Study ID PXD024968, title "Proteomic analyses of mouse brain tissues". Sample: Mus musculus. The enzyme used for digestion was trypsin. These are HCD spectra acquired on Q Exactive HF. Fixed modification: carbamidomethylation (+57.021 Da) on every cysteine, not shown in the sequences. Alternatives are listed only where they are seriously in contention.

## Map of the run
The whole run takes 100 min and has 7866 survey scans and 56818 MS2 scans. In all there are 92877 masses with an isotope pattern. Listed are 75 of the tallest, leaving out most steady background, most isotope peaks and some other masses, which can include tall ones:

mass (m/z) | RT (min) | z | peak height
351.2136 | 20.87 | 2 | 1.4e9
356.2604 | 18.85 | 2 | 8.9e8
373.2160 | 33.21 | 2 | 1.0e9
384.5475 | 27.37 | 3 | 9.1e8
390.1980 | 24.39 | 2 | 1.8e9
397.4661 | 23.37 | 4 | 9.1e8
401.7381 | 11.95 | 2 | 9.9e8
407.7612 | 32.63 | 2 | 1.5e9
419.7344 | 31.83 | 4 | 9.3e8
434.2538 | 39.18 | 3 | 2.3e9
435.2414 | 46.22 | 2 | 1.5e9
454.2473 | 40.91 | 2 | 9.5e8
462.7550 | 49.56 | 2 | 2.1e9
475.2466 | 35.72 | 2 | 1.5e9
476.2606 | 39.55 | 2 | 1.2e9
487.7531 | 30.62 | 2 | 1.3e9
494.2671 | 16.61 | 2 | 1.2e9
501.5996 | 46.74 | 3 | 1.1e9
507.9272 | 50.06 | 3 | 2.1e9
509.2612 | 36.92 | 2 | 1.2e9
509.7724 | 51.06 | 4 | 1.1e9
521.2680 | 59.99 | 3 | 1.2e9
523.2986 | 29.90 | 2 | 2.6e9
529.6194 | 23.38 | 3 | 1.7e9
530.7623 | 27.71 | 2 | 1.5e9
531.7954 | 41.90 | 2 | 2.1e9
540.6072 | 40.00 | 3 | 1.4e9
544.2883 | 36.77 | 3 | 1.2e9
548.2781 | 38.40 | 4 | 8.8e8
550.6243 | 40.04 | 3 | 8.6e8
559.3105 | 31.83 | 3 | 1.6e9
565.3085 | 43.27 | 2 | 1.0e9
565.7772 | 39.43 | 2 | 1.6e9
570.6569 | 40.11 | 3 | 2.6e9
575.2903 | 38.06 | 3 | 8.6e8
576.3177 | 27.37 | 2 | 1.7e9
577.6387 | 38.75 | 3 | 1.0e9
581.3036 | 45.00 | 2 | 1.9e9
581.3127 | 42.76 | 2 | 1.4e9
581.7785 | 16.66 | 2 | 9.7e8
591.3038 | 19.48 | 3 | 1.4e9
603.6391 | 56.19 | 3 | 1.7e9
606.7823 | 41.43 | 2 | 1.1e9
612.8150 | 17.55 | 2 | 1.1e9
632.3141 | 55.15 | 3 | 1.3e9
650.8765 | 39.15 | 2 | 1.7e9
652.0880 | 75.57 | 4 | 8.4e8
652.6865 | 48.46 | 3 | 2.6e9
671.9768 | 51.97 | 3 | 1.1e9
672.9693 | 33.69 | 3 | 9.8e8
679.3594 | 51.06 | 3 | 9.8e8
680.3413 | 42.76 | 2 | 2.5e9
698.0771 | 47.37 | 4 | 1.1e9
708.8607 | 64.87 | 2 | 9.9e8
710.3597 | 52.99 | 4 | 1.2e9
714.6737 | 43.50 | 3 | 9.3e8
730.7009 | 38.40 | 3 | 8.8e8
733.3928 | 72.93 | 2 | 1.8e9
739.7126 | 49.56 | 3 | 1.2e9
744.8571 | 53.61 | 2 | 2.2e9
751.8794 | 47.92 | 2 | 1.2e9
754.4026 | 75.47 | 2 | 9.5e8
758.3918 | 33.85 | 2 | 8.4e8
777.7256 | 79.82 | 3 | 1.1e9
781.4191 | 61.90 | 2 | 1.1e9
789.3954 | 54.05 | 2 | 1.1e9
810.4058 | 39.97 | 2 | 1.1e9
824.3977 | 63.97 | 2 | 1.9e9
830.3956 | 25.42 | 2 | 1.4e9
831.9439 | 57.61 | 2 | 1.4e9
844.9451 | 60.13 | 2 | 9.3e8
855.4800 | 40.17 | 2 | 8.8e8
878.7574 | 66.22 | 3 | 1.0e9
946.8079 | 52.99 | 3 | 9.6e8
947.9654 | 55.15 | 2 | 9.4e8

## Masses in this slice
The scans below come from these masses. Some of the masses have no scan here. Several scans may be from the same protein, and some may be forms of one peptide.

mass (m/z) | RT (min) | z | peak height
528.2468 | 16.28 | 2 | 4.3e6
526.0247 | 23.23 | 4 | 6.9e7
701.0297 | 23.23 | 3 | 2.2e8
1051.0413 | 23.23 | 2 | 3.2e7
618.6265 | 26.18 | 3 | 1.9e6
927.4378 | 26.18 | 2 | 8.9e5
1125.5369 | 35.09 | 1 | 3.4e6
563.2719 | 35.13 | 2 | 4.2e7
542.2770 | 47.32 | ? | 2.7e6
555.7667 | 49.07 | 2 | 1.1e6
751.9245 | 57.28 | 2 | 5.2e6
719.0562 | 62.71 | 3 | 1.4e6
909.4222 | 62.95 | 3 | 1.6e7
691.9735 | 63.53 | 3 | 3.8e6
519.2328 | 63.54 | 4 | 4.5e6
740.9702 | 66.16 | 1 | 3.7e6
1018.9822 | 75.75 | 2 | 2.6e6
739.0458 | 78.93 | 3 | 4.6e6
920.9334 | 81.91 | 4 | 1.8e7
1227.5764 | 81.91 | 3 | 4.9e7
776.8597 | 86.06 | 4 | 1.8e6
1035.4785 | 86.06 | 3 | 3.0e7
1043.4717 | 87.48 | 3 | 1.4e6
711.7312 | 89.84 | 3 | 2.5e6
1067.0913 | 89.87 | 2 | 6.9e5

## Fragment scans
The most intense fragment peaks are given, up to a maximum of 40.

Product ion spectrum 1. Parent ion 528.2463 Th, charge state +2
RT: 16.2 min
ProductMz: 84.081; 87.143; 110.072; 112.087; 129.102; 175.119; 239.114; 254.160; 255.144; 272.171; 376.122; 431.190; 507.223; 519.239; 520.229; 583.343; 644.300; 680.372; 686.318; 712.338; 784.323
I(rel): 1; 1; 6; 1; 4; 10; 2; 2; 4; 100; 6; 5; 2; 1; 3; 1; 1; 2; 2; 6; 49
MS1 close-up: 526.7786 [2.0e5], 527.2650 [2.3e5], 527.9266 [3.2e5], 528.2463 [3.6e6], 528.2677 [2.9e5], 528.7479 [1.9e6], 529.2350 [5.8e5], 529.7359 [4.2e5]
Peak labels: none
Potential peptides: no confident match

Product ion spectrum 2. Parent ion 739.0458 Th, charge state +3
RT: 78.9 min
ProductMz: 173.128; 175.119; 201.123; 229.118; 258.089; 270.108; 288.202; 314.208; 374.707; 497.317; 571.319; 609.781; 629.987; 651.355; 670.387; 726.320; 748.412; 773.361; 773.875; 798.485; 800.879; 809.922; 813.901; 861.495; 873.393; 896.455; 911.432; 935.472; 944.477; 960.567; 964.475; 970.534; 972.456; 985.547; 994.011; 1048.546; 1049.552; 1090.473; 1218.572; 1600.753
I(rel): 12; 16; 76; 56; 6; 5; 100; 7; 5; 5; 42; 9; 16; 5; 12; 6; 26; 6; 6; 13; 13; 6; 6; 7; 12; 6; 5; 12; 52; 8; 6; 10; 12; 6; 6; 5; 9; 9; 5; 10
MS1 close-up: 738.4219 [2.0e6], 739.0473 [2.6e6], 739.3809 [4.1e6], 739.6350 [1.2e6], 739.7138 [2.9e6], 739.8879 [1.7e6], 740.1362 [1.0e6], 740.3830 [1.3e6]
Peak labels:
| m/z | ion |
|---|---|
| 175.12 | y1 |
| 288.20 | y2 |
| 571.32 | y5 |
| 670.39 | y6 |
| 798.49 | y7 |
| 970.53 | y9 |
| 809.92 | y15++ |
| 944.48 | y18++ |
| 629.99 | y18+++ |
| 994.01 | y19++ |
| 229.12 | b2 |
| 964.48 | b19++ |
| 935.47 | y18-H2O++ |
| 813.90 | b16-H2O++ |
| 201.12 | a2 |
| 270.11 | PGD internal |
Potential peptides:
1. DIVPGDIVEVAVGDKVPADIR + a calcium ion in place of two protons (+37.947 Da) (site open) (20%)
2. DIVPGDIVEVAVGDKVPADLR plus a calcium ion in place of two protons (+37.947 Da), site not determined (20%)
Leucine and isoleucine cannot be told apart here.

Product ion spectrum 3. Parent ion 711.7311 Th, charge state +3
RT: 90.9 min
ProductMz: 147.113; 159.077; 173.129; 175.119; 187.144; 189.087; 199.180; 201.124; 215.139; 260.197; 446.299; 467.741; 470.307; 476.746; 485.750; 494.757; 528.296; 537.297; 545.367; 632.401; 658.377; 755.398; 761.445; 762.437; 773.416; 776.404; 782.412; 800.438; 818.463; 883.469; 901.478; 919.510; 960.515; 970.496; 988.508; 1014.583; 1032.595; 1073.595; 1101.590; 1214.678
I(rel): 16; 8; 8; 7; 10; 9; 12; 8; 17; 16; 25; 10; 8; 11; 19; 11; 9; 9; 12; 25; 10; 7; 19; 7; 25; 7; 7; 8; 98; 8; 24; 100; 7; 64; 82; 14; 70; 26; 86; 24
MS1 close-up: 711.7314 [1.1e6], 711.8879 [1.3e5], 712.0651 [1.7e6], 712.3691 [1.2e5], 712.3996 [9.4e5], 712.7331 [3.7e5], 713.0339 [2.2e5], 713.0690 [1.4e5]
Peak labels:
| m/z | ion |
|---|---|
| 147.11 | y1 |
| 260.20 | y2 |
| 446.30 | y4 |
| 545.37 | y5 |
| 632.40 | y6 |
| 761.45 | y7 |
| 818.46 | y8 |
| 919.51 | y9 |
| 1032.60 | y10 |
| 189.09 | b2 |
| 773.42 | b7 |
| 901.48 | b8 |
| 988.51 | b9 |
| 494.76 | b9++ |
| 1101.59 | b10 |
| 1214.68 | b11 |
| 215.14 | y4-NH3++ |
| 1014.58 | y10-H2O |
| 883.47 | b8-H2O |
| 970.50 | b9-H2O |
| 485.75 | b9-H2O++ |
| 960.52 | a9 |
| 1073.60 | a10 |
| 159.08 | TG internal |
| 173.13 | SI-CO internal |
| 201.12 | SI internal |
| 470.31 | TLRV internal |
Potential peptides:
1. STTLRVDQSILTGESVSVIK (99%)

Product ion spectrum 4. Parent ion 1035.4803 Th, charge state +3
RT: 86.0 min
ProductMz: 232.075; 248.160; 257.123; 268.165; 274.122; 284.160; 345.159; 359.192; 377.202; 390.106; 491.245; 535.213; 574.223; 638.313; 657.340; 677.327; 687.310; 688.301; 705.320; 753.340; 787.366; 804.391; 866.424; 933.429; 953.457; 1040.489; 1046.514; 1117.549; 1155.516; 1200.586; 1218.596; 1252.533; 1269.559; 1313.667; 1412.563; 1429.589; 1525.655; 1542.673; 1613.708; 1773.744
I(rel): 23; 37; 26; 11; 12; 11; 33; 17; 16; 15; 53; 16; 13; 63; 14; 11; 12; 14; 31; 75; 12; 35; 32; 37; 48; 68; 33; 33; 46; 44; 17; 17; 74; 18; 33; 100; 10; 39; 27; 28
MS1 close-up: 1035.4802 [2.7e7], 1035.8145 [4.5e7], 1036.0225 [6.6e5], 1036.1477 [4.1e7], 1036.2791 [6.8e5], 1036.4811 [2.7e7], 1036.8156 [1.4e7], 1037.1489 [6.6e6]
Peak labels:
| m/z | ion |
|---|---|
| 248.16 | y2 |
| 377.20 | y3 |
| 491.25 | y4 |
| 638.31 | y5 |
| 753.34 | y6 |
| 866.42 | y7 |
| 953.46 | y8 |
| 1040.49 | y9 |
| 1155.52 | y10 |
| 1269.56 | y11 |
| 1429.59 | y12 |
| 1542.67 | y13 |
| 1613.71 | y14 |
| 1773.74 | y15 |
| 257.12 | b3 |
| 535.21 | b5 |
| 705.32 | b7 |
| 804.39 | b8 |
| 933.43 | b9 |
| 1046.51 | b10 |
| 1117.55 | b11 |
| 1218.60 | b12 |
| 359.19 | y3-H2O |
| 1252.53 | y11-NH3 |
| 1412.56 | y12-NH3 |
| 1525.66 | y13-NH3 |
| 574.22 | b6-H2O |
| 687.31 | b7-H2O |
| 787.37 | b8-NH3 |
| 1200.59 | b12-H2O |
| 1313.67 | b13-H2O |
| 677.33 | a7 |
| 232.08 | CA internal |
| 274.12 | IC internal |
| 345.16 | ICA internal |
| 390.11 | CND internal |
Potential peptides:
1. AGQYDGLVELATICALCNDSSLDFNETK (99%)

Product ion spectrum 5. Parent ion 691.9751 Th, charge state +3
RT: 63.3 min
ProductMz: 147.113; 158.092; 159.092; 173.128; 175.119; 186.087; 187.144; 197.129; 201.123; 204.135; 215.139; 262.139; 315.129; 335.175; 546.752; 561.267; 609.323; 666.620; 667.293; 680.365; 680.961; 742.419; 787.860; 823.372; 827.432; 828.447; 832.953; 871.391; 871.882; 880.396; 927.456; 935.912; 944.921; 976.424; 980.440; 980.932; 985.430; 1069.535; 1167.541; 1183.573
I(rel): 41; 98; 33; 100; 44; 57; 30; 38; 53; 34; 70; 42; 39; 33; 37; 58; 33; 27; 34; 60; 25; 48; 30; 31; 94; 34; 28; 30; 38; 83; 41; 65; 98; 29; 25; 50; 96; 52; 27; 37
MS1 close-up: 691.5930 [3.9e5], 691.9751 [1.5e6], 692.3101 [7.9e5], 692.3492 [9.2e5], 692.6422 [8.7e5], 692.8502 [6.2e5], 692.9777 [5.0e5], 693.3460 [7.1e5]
Peak labels:
| m/z | ion |
|---|---|
| 147.11 | y1 |
| 204.14 | y2 |
| 335.18 | y3 |
| 561.27 | y5 |
| 787.86 | y13++ |
| 823.37 | y14++ |
| 880.40 | y15++ |
| 944.92 | y16++ |
| 980.44 | y17++ |
| 186.09 | b2 |
| 315.13 | b3 |
| 546.75 | b10++ |
| 935.91 | b16++ |
| 871.39 | y15-H2O++ |
| 871.88 | y15-NH3++ |
| 158.09 | a2 |
Potential peptides:
1. NAENAIEALKEYEPEMGK with a calcium ion in place of two protons (+37.947 Da) (unlocalised) (90%)

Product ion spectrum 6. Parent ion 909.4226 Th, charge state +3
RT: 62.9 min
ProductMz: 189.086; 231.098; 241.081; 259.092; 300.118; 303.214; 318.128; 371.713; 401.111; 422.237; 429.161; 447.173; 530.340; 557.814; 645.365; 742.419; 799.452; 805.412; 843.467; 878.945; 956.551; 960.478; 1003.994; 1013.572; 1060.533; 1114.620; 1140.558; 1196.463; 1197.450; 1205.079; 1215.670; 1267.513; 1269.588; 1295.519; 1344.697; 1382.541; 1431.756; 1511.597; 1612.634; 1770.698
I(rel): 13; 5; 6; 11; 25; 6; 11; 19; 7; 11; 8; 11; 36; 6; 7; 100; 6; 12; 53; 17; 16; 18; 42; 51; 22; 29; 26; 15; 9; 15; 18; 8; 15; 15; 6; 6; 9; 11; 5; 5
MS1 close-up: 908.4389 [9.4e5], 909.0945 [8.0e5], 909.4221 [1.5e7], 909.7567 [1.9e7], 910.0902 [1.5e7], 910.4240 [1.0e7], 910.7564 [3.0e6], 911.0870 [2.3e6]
Peak labels: none
Potential peptides: unknown

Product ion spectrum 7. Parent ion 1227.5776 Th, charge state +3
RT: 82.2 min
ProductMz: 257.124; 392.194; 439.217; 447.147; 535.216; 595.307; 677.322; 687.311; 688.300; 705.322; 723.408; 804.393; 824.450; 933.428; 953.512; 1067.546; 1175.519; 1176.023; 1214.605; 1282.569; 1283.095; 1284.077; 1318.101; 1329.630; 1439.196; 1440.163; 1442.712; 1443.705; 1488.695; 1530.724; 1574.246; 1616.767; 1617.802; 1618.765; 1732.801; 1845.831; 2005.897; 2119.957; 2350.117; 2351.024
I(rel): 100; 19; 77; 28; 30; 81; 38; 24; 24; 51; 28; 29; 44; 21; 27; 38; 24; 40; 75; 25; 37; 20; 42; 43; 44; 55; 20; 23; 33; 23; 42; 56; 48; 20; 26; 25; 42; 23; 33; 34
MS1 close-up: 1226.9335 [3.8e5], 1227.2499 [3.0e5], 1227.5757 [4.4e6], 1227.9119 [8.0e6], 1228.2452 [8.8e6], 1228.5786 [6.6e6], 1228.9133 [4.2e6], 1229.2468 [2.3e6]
Against scan 4, this peptide measures about 576.29 Da heavier. The peaks in common include scan 4's b3, b5, b7, b8 and b9. Moved by the same mass: scan 4's y2 to 824.45 (y7 here), y3 to 953.51 (y8 here), y4 to 1067.55 (y9 here), y5 to 1214.61 (y10 here), y6 to 1329.63 (y11 here).
Peak labels:
| m/z | ion |
|---|---|
| 439.22 | y3 |
| 595.31 | y5 |
| 723.41 | y6 |
| 824.45 | y7 |
| 953.51 | y8 |
| 1067.55 | y9 |
| 1214.61 | y10 |
| 1329.63 | y11 |
| 1442.71 | y12 |
| 1616.77 | y14 |
| 1845.83 | y16 |
| 2005.90 | y17 |
| 1175.52 | y20++ |
| 1282.57 | y22++ |
| 1318.10 | y23++ |
| 1439.20 | y25++ |
| 1488.70 | y26++ |
| 257.12 | b3 |
| 535.22 | b5 |
| 705.32 | b7 |
| 804.39 | b8 |
| 933.43 | b9 |
| 687.31 | b7-H2O |
| 688.30 | b7-NH3 |
| 677.32 | a7 |
| 1176.02 | y20++ M+1 |
| 1443.71 | y12 M+1 |
Potential peptides:
1. AGQYDGLVELATICALCNDSSLDFNETKGVYEK (99%)

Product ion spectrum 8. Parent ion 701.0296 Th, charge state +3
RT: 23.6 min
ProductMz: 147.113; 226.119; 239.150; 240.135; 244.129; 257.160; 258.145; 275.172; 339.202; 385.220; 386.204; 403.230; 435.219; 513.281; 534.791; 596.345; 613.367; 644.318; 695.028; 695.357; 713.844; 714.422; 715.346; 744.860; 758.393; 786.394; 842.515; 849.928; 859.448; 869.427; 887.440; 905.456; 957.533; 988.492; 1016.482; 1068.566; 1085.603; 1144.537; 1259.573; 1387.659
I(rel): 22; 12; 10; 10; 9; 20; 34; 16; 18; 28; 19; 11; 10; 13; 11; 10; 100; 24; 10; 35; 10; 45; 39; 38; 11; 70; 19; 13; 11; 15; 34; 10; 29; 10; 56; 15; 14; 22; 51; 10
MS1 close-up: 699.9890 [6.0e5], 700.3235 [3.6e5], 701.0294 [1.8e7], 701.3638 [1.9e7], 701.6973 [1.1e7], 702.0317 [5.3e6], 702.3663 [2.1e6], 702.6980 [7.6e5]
Peak labels:
| m/z | ion |
|---|---|
| 147.11 | y1 |
| 275.17 | y2 |
| 403.23 | y3 |
| 613.37 | y5 |
| 714.42 | y6 |
| 842.52 | y7 |
| 957.53 | y8 |
| 1085.60 | y9 |
| 385.22 | b3 |
| 513.28 | b4 |
| 644.32 | b5 |
| 786.39 | b7 |
| 887.44 | b8 |
| 1016.48 | b9 |
| 1144.54 | b10 |
| 1259.57 | b11 |
| 1387.66 | b12 |
| 744.86 | b13++ |
| 849.93 | b15++ |
| 257.16 | y2-H2O |
| 258.15 | y2-NH3 |
| 386.20 | y3-NH3 |
| 596.35 | y5-NH3 |
| 1068.57 | y9-NH3 |
| 534.79 | y9-NH3++ |
| 869.43 | b8-H2O |
| 435.22 | b8-H2O++ |
| 905.46 | b16-NH3++ |
| 758.39 | a7 |
| 859.45 | a8 |
| 988.49 | a9 |
| 695.03 | precursor-H2O+++ |
| 695.36 | precursor-NH3+++ |
| 244.13 | DK internal |
| 339.20 | PLQ internal |
Potential peptides:
1. IRDQMAATEQDKTPLQQK (98%)

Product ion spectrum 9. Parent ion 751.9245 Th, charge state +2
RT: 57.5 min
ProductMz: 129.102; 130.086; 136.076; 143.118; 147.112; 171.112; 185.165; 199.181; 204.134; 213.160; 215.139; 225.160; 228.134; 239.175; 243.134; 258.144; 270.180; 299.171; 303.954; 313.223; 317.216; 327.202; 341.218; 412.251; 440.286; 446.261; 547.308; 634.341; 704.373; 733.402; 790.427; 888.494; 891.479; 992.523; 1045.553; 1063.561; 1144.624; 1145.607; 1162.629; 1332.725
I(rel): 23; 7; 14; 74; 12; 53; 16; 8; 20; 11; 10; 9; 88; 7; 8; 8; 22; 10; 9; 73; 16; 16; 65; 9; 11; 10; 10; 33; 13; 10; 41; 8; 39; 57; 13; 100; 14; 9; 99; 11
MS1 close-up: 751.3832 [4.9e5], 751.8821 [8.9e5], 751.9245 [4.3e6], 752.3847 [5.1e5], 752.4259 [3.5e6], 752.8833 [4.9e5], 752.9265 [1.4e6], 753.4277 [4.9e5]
Peak labels:
| m/z | ion |
|---|---|
| 147.11 | y1 |
| 204.13 | y2 |
| 317.22 | y3 |
| 446.26 | y4 |
| 547.31 | y5 |
| 634.34 | y6 |
| 733.40 | y7 |
| 790.43 | y8 |
| 891.48 | y9 |
| 992.52 | y10 |
| 1063.56 | y11 |
| 1162.63 | y12 |
| 1332.73 | y14 |
| 171.11 | b2 |
| 228.13 | b3 |
| 341.22 | b4 |
| 440.29 | b5 |
| 129.10 | y1-H2O |
| 130.09 | y1-NH3 |
| 1045.55 | y11-H2O |
| 1144.62 | y12-H2O |
| 1145.61 | y12-NH3 |
| 143.12 | a2 |
| 313.22 | a4 |
| 185.17 | IV-CO internal |
| 213.16 | IV internal |
| 215.14 | EI-CO internal |
| 243.13 | EI internal |
| 258.14 | TGV internal |
| 270.18 | VGI internal |
Potential peptides:
1. AVGIVATTGVSTEIGK (99%)

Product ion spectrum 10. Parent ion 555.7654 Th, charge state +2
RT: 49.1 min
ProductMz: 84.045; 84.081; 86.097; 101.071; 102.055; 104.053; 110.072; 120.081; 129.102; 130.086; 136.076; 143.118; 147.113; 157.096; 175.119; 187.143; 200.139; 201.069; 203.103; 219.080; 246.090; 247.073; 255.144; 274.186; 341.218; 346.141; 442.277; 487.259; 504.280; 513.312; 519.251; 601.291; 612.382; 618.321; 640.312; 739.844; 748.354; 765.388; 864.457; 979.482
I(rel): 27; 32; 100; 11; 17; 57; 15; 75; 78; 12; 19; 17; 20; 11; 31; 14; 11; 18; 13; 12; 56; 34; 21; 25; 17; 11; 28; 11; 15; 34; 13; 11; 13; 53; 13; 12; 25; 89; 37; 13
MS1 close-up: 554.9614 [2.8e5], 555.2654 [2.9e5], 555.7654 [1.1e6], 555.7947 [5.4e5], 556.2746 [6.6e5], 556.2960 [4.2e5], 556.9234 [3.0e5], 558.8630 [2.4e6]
Peak labels:
| m/z | ion |
|---|---|
| 175.12 | y1 |
| 274.19 | y2 |
| 504.28 | y4 |
| 618.32 | y5 |
| 765.39 | y6 |
| 864.46 | y7 |
| 979.48 | y8 |
| 247.07 | b2 |
| 346.14 | b3 |
| 601.29 | y5-NH3 |
| 748.35 | y6-NH3 |
| 219.08 | a2 |
| 84.05 | imm(E-H2O) |
| 102.06 | imm(E) |
| 104.05 | imm(M) |
| 120.08 | imm(F) |
Potential peptides:
1. MN(+0.98)VFNTEVR (99%)

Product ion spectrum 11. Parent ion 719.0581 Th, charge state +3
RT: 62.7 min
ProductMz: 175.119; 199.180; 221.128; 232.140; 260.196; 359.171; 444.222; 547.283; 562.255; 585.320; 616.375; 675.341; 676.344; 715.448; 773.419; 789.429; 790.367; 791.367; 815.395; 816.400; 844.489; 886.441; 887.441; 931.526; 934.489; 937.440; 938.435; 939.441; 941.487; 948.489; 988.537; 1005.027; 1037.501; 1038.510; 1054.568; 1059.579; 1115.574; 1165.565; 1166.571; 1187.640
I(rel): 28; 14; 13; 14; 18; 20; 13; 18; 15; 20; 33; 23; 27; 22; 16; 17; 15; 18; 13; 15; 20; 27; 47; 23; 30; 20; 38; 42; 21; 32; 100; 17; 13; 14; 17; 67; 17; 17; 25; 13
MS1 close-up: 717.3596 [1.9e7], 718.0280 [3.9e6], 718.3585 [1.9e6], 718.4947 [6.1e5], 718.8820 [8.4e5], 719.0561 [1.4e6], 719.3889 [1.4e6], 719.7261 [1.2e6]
Peak labels:
| m/z | ion |
|---|---|
| 260.20 | y2 |
| 941.49 | y9 |
| 1054.57 | y10 |
| 773.42 | b7 |
| 948.49 | b18++ |
| 1005.03 | b19++ |
Potential peptides:
1. STTLRVDQSILTGESVSVIK with a sodium ion in place of a proton (+21.982 Da); the site is not settled (40%)

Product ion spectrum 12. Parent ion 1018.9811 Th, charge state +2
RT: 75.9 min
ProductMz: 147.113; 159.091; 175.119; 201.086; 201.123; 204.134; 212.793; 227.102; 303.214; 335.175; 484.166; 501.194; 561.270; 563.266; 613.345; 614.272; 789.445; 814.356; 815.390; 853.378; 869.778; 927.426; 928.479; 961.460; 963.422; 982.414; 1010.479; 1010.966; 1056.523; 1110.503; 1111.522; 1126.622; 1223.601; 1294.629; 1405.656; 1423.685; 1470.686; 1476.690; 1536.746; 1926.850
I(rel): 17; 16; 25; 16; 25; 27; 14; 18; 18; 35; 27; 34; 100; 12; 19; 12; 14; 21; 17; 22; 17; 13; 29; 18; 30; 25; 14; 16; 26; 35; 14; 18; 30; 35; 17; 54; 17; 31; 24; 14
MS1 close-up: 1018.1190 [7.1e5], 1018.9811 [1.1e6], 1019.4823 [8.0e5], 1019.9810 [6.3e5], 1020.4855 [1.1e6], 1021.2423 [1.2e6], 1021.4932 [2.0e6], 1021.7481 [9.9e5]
Against scan 5, the neutral mass is about 36.96 Da lighter. Recurring here: scan 5's y1, y2, y3 and y5.
Peak labels:
| m/z | ion |
|---|---|
| 147.11 | y1 |
| 204.13 | y2 |
| 335.18 | y3 |
| 561.27 | y5 |
| 853.38 | y7 |
| 982.41 | y8 |
| 1110.50 | y9 |
| 1223.60 | y10 |
| 1294.63 | y11 |
| 1423.69 | y12 |
| 1536.75 | y13 |
| 961.46 | y17++ |
| 501.19 | b5 |
| 614.27 | b6 |
| 814.36 | b8 |
| 927.43 | b9 |
| 1476.69 | b13 |
| 1405.66 | y12-H2O |
| 484.17 | b5-NH3 |
| 1010.48 | precursor-NH3++ |
| 201.09 | AE internal |
| 227.10 | EP internal |
Potential peptides:
1. N(+0.98)AENAIEALKEYEPEMGK (95%)

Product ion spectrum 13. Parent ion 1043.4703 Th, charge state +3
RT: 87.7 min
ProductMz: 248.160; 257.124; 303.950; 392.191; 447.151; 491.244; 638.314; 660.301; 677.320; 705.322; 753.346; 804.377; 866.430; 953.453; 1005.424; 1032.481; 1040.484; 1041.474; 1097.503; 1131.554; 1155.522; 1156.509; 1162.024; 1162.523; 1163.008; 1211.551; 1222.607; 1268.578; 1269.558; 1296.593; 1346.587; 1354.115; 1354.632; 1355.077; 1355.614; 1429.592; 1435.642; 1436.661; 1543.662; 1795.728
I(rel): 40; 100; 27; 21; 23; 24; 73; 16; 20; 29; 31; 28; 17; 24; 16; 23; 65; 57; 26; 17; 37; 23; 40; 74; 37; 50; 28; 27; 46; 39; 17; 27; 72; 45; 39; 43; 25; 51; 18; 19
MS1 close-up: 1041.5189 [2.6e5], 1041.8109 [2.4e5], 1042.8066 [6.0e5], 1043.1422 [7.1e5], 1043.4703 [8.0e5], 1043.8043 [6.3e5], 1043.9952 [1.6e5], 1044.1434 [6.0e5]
Relative to scan 4, the neutral mass is about 23.97 Da heavier. The peaks in common include scan 4's y5, y6, y7, y8, y9, y10, y11 and y12.
Peak labels:
| m/z | ion |
|---|---|
| 248.16 | y2 |
| 491.24 | y4 |
| 638.31 | y5 |
| 753.35 | y6 |
| 866.43 | y7 |
| 953.45 | y8 |
| 1040.48 | y9 |
| 1155.52 | y10 |
| 1269.56 | y11 |
| 1429.59 | y12 |
| 1163.01 | y20++ |
| 1355.08 | y24++ |
| 1436.66 | y25++ |
| 257.12 | b3 |
| 705.32 | b7 |
| 804.38 | b8 |
| 1346.59 | y24-NH3++ |
| 677.32 | a7 |
Potential peptides:
1. AGQYDGLVELATICALCNDSSLDFNETK with an aluminium ion in place of three protons (+23.958 Da) (unlocalised) (90%)

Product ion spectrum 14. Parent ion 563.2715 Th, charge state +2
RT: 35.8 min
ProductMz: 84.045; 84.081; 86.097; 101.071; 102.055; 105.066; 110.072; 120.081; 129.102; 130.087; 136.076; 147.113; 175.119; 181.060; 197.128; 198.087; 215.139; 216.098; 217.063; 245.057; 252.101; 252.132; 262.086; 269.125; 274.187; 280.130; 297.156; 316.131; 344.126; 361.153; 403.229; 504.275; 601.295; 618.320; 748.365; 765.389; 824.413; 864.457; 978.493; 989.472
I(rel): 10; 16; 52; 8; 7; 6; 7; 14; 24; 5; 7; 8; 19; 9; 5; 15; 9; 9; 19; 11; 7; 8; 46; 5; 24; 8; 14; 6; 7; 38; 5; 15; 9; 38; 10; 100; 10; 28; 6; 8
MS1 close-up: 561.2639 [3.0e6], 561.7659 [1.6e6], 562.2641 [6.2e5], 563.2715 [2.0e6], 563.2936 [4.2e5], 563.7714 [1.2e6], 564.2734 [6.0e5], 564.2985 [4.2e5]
Relative to scan 10, the neutral mass is about 15.01 Da heavier. Recurring here: scan 10's y1, y2, y4, y5, y6 and y7. Shifted by that mass: that scan's b2 to 262.09, b3 to 361.15.
Peak labels:
| m/z | ion |
|---|---|
| 175.12 | y1 |
| 274.19 | y2 |
| 403.23 | y3 |
| 504.28 | y4 |
| 618.32 | y5 |
| 765.39 | y6 |
| 864.46 | y7 |
| 978.49 | y8 |
| 262.09 | b2 |
| 361.15 | b3 |
| 601.30 | y5-NH3 |
| 748.37 | y6-NH3 |
| 198.09 | b2-CH4SO |
| 245.06 | b2-NH3 |
| 297.16 | b3-CH4SO |
| 344.13 | b3-NH3 |
| 216.10 | NT internal |
| 84.05 | imm(E-H2O) |
| 102.06 | imm(E) |
| 120.08 | imm(F) |
Potential peptides:
1. M(+15.99)NVFNTEVR (99%)

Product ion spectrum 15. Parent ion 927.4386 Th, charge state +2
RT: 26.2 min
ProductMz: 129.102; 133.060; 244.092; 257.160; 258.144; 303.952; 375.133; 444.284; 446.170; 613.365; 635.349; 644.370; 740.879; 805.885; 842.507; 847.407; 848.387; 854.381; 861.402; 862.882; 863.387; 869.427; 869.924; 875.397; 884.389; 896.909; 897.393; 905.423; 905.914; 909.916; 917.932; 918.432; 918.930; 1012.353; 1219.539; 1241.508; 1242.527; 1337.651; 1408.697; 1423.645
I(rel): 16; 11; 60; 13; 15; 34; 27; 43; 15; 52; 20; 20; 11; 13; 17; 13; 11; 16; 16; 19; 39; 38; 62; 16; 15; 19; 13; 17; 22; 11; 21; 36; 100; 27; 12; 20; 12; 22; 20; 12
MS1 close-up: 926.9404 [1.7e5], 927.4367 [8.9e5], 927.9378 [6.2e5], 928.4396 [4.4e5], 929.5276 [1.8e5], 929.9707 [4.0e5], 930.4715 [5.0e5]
Relative to scan 8, the neutral mass is about 247.20 Da lighter. Shared peaks include that scan's y5 and y7. Moved by the same mass: that scan's b11 to 1012.35 (b9 here).
Peak labels:
| m/z | ion |
|---|---|
| 613.37 | y5 |
| 842.51 | y7 |
| 1337.65 | y11 |
| 1408.70 | y12 |
| 805.89 | y14++ |
| 869.92 | y15++ |
| 244.09 | b2 |
| 375.13 | b3 |
| 446.17 | b4 |
| 1012.35 | b9 |
| 1241.51 | b11 |
| 854.38 | b15++ |
| 129.10 | y1-H2O |
| 257.16 | y2-H2O |
| 258.14 | y2-NH3 |
| 861.40 | y15-NH3++ |
| 918.43 | precursor-H2O++ |
| 918.93 | precursor-NH3++ |
Potential peptides:
1. DQMAATEQDKTPLQQK and a sodium ion in place of a proton (+21.982 Da), position not fixed by the fragments (90%)

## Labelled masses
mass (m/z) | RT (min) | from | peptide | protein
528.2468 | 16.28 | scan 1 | unassigned | -
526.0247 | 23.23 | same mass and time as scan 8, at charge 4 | IRDQMAATEQDKTPLQQK | Atp2a1
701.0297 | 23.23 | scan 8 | IRDQMAATEQDKTPLQQK | Atp2a1
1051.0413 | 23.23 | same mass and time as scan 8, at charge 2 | IRDQMAATEQDKTPLQQK | Atp2a1
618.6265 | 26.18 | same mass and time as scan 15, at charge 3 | DQMAATEQDKTPLQQK plus a sodium ion in place of a proton (+21.982 Da), site not determined | Atp2a1
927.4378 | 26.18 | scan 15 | DQMAATEQDKTPLQQK with a sodium ion in place of a proton (+21.982 Da) (unlocalised) | Atp2a1
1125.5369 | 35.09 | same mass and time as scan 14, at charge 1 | M(+15.99)NVFNTEVR | Atp2a1
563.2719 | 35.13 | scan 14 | M(+15.99)NVFNTEVR | Atp2a1
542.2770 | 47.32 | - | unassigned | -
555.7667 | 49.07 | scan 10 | MN(+0.98)VFNTEVR | Atp2a1
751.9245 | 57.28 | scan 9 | AVGIVATTGVSTEIGK | Atp2a1
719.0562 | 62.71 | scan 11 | STTLRVDQSILTGESVSVIK with a sodium ion in place of a proton (+21.982 Da); the site is not settled (only a guess) | Atp2a1 (or a close relative), if the peptide is right
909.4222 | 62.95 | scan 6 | unassigned | -
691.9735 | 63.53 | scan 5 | NAENAIEALKEYEPEMGK plus a calcium ion in place of two protons (+37.947 Da), site not determined | Atp2a1 (or a close relative)
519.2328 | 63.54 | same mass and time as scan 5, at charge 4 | NAENAIEALKEYEPEMGK, carrying a calcium ion in place of two protons (+37.947 Da) at an undetermined site | Atp2a1 (or a close relative)
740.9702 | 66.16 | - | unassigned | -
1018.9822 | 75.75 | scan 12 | N(+0.98)AENAIEALKEYEPEMGK | Atp2a1 (or a close relative)
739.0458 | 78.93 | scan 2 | DIVPGDIVEVAVGDKVPADIR + a calcium ion in place of two protons (+37.947 Da) (site open) (only a guess) | Atp2a1 (or a close relative), if the peptide is right
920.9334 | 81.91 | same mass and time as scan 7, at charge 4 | AGQYDGLVELATICALCNDSSLDFNETKGVYEK | Atp2a1
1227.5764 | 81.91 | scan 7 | AGQYDGLVELATICALCNDSSLDFNETKGVYEK | Atp2a1
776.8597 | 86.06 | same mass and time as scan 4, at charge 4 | AGQYDGLVELATICALCNDSSLDFNETK | Atp2a1
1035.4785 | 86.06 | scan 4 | AGQYDGLVELATICALCNDSSLDFNETK | Atp2a1
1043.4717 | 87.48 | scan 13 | AGQYDGLVELATICALCNDSSLDFNETK, carrying an aluminium ion in place of three protons (+23.958 Da) at an undetermined site | Atp2a1
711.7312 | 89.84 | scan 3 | STTLRVDQSILTGESVSVIK | Atp2a1 (or a close relative)
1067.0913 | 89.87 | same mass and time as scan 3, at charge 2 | STTLRVDQSILTGESVSVIK | Atp2a1 (or a close relative)

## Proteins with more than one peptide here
- Scans 3, 4, 5, 7, 8, 9, 10, 12, 13, 14 and 15: 8 peptides of Sarcoplasmic/endoplasmic reticulum calcium ATPase 1 (Atp2a1, Q8R429). These scans cover residues 111-128, 170-189, 219-252, 404-436 and 452-460 of its 994 residues. 2 of the peptides could also come from a close relative. Scans 2 and 11 may belong here too.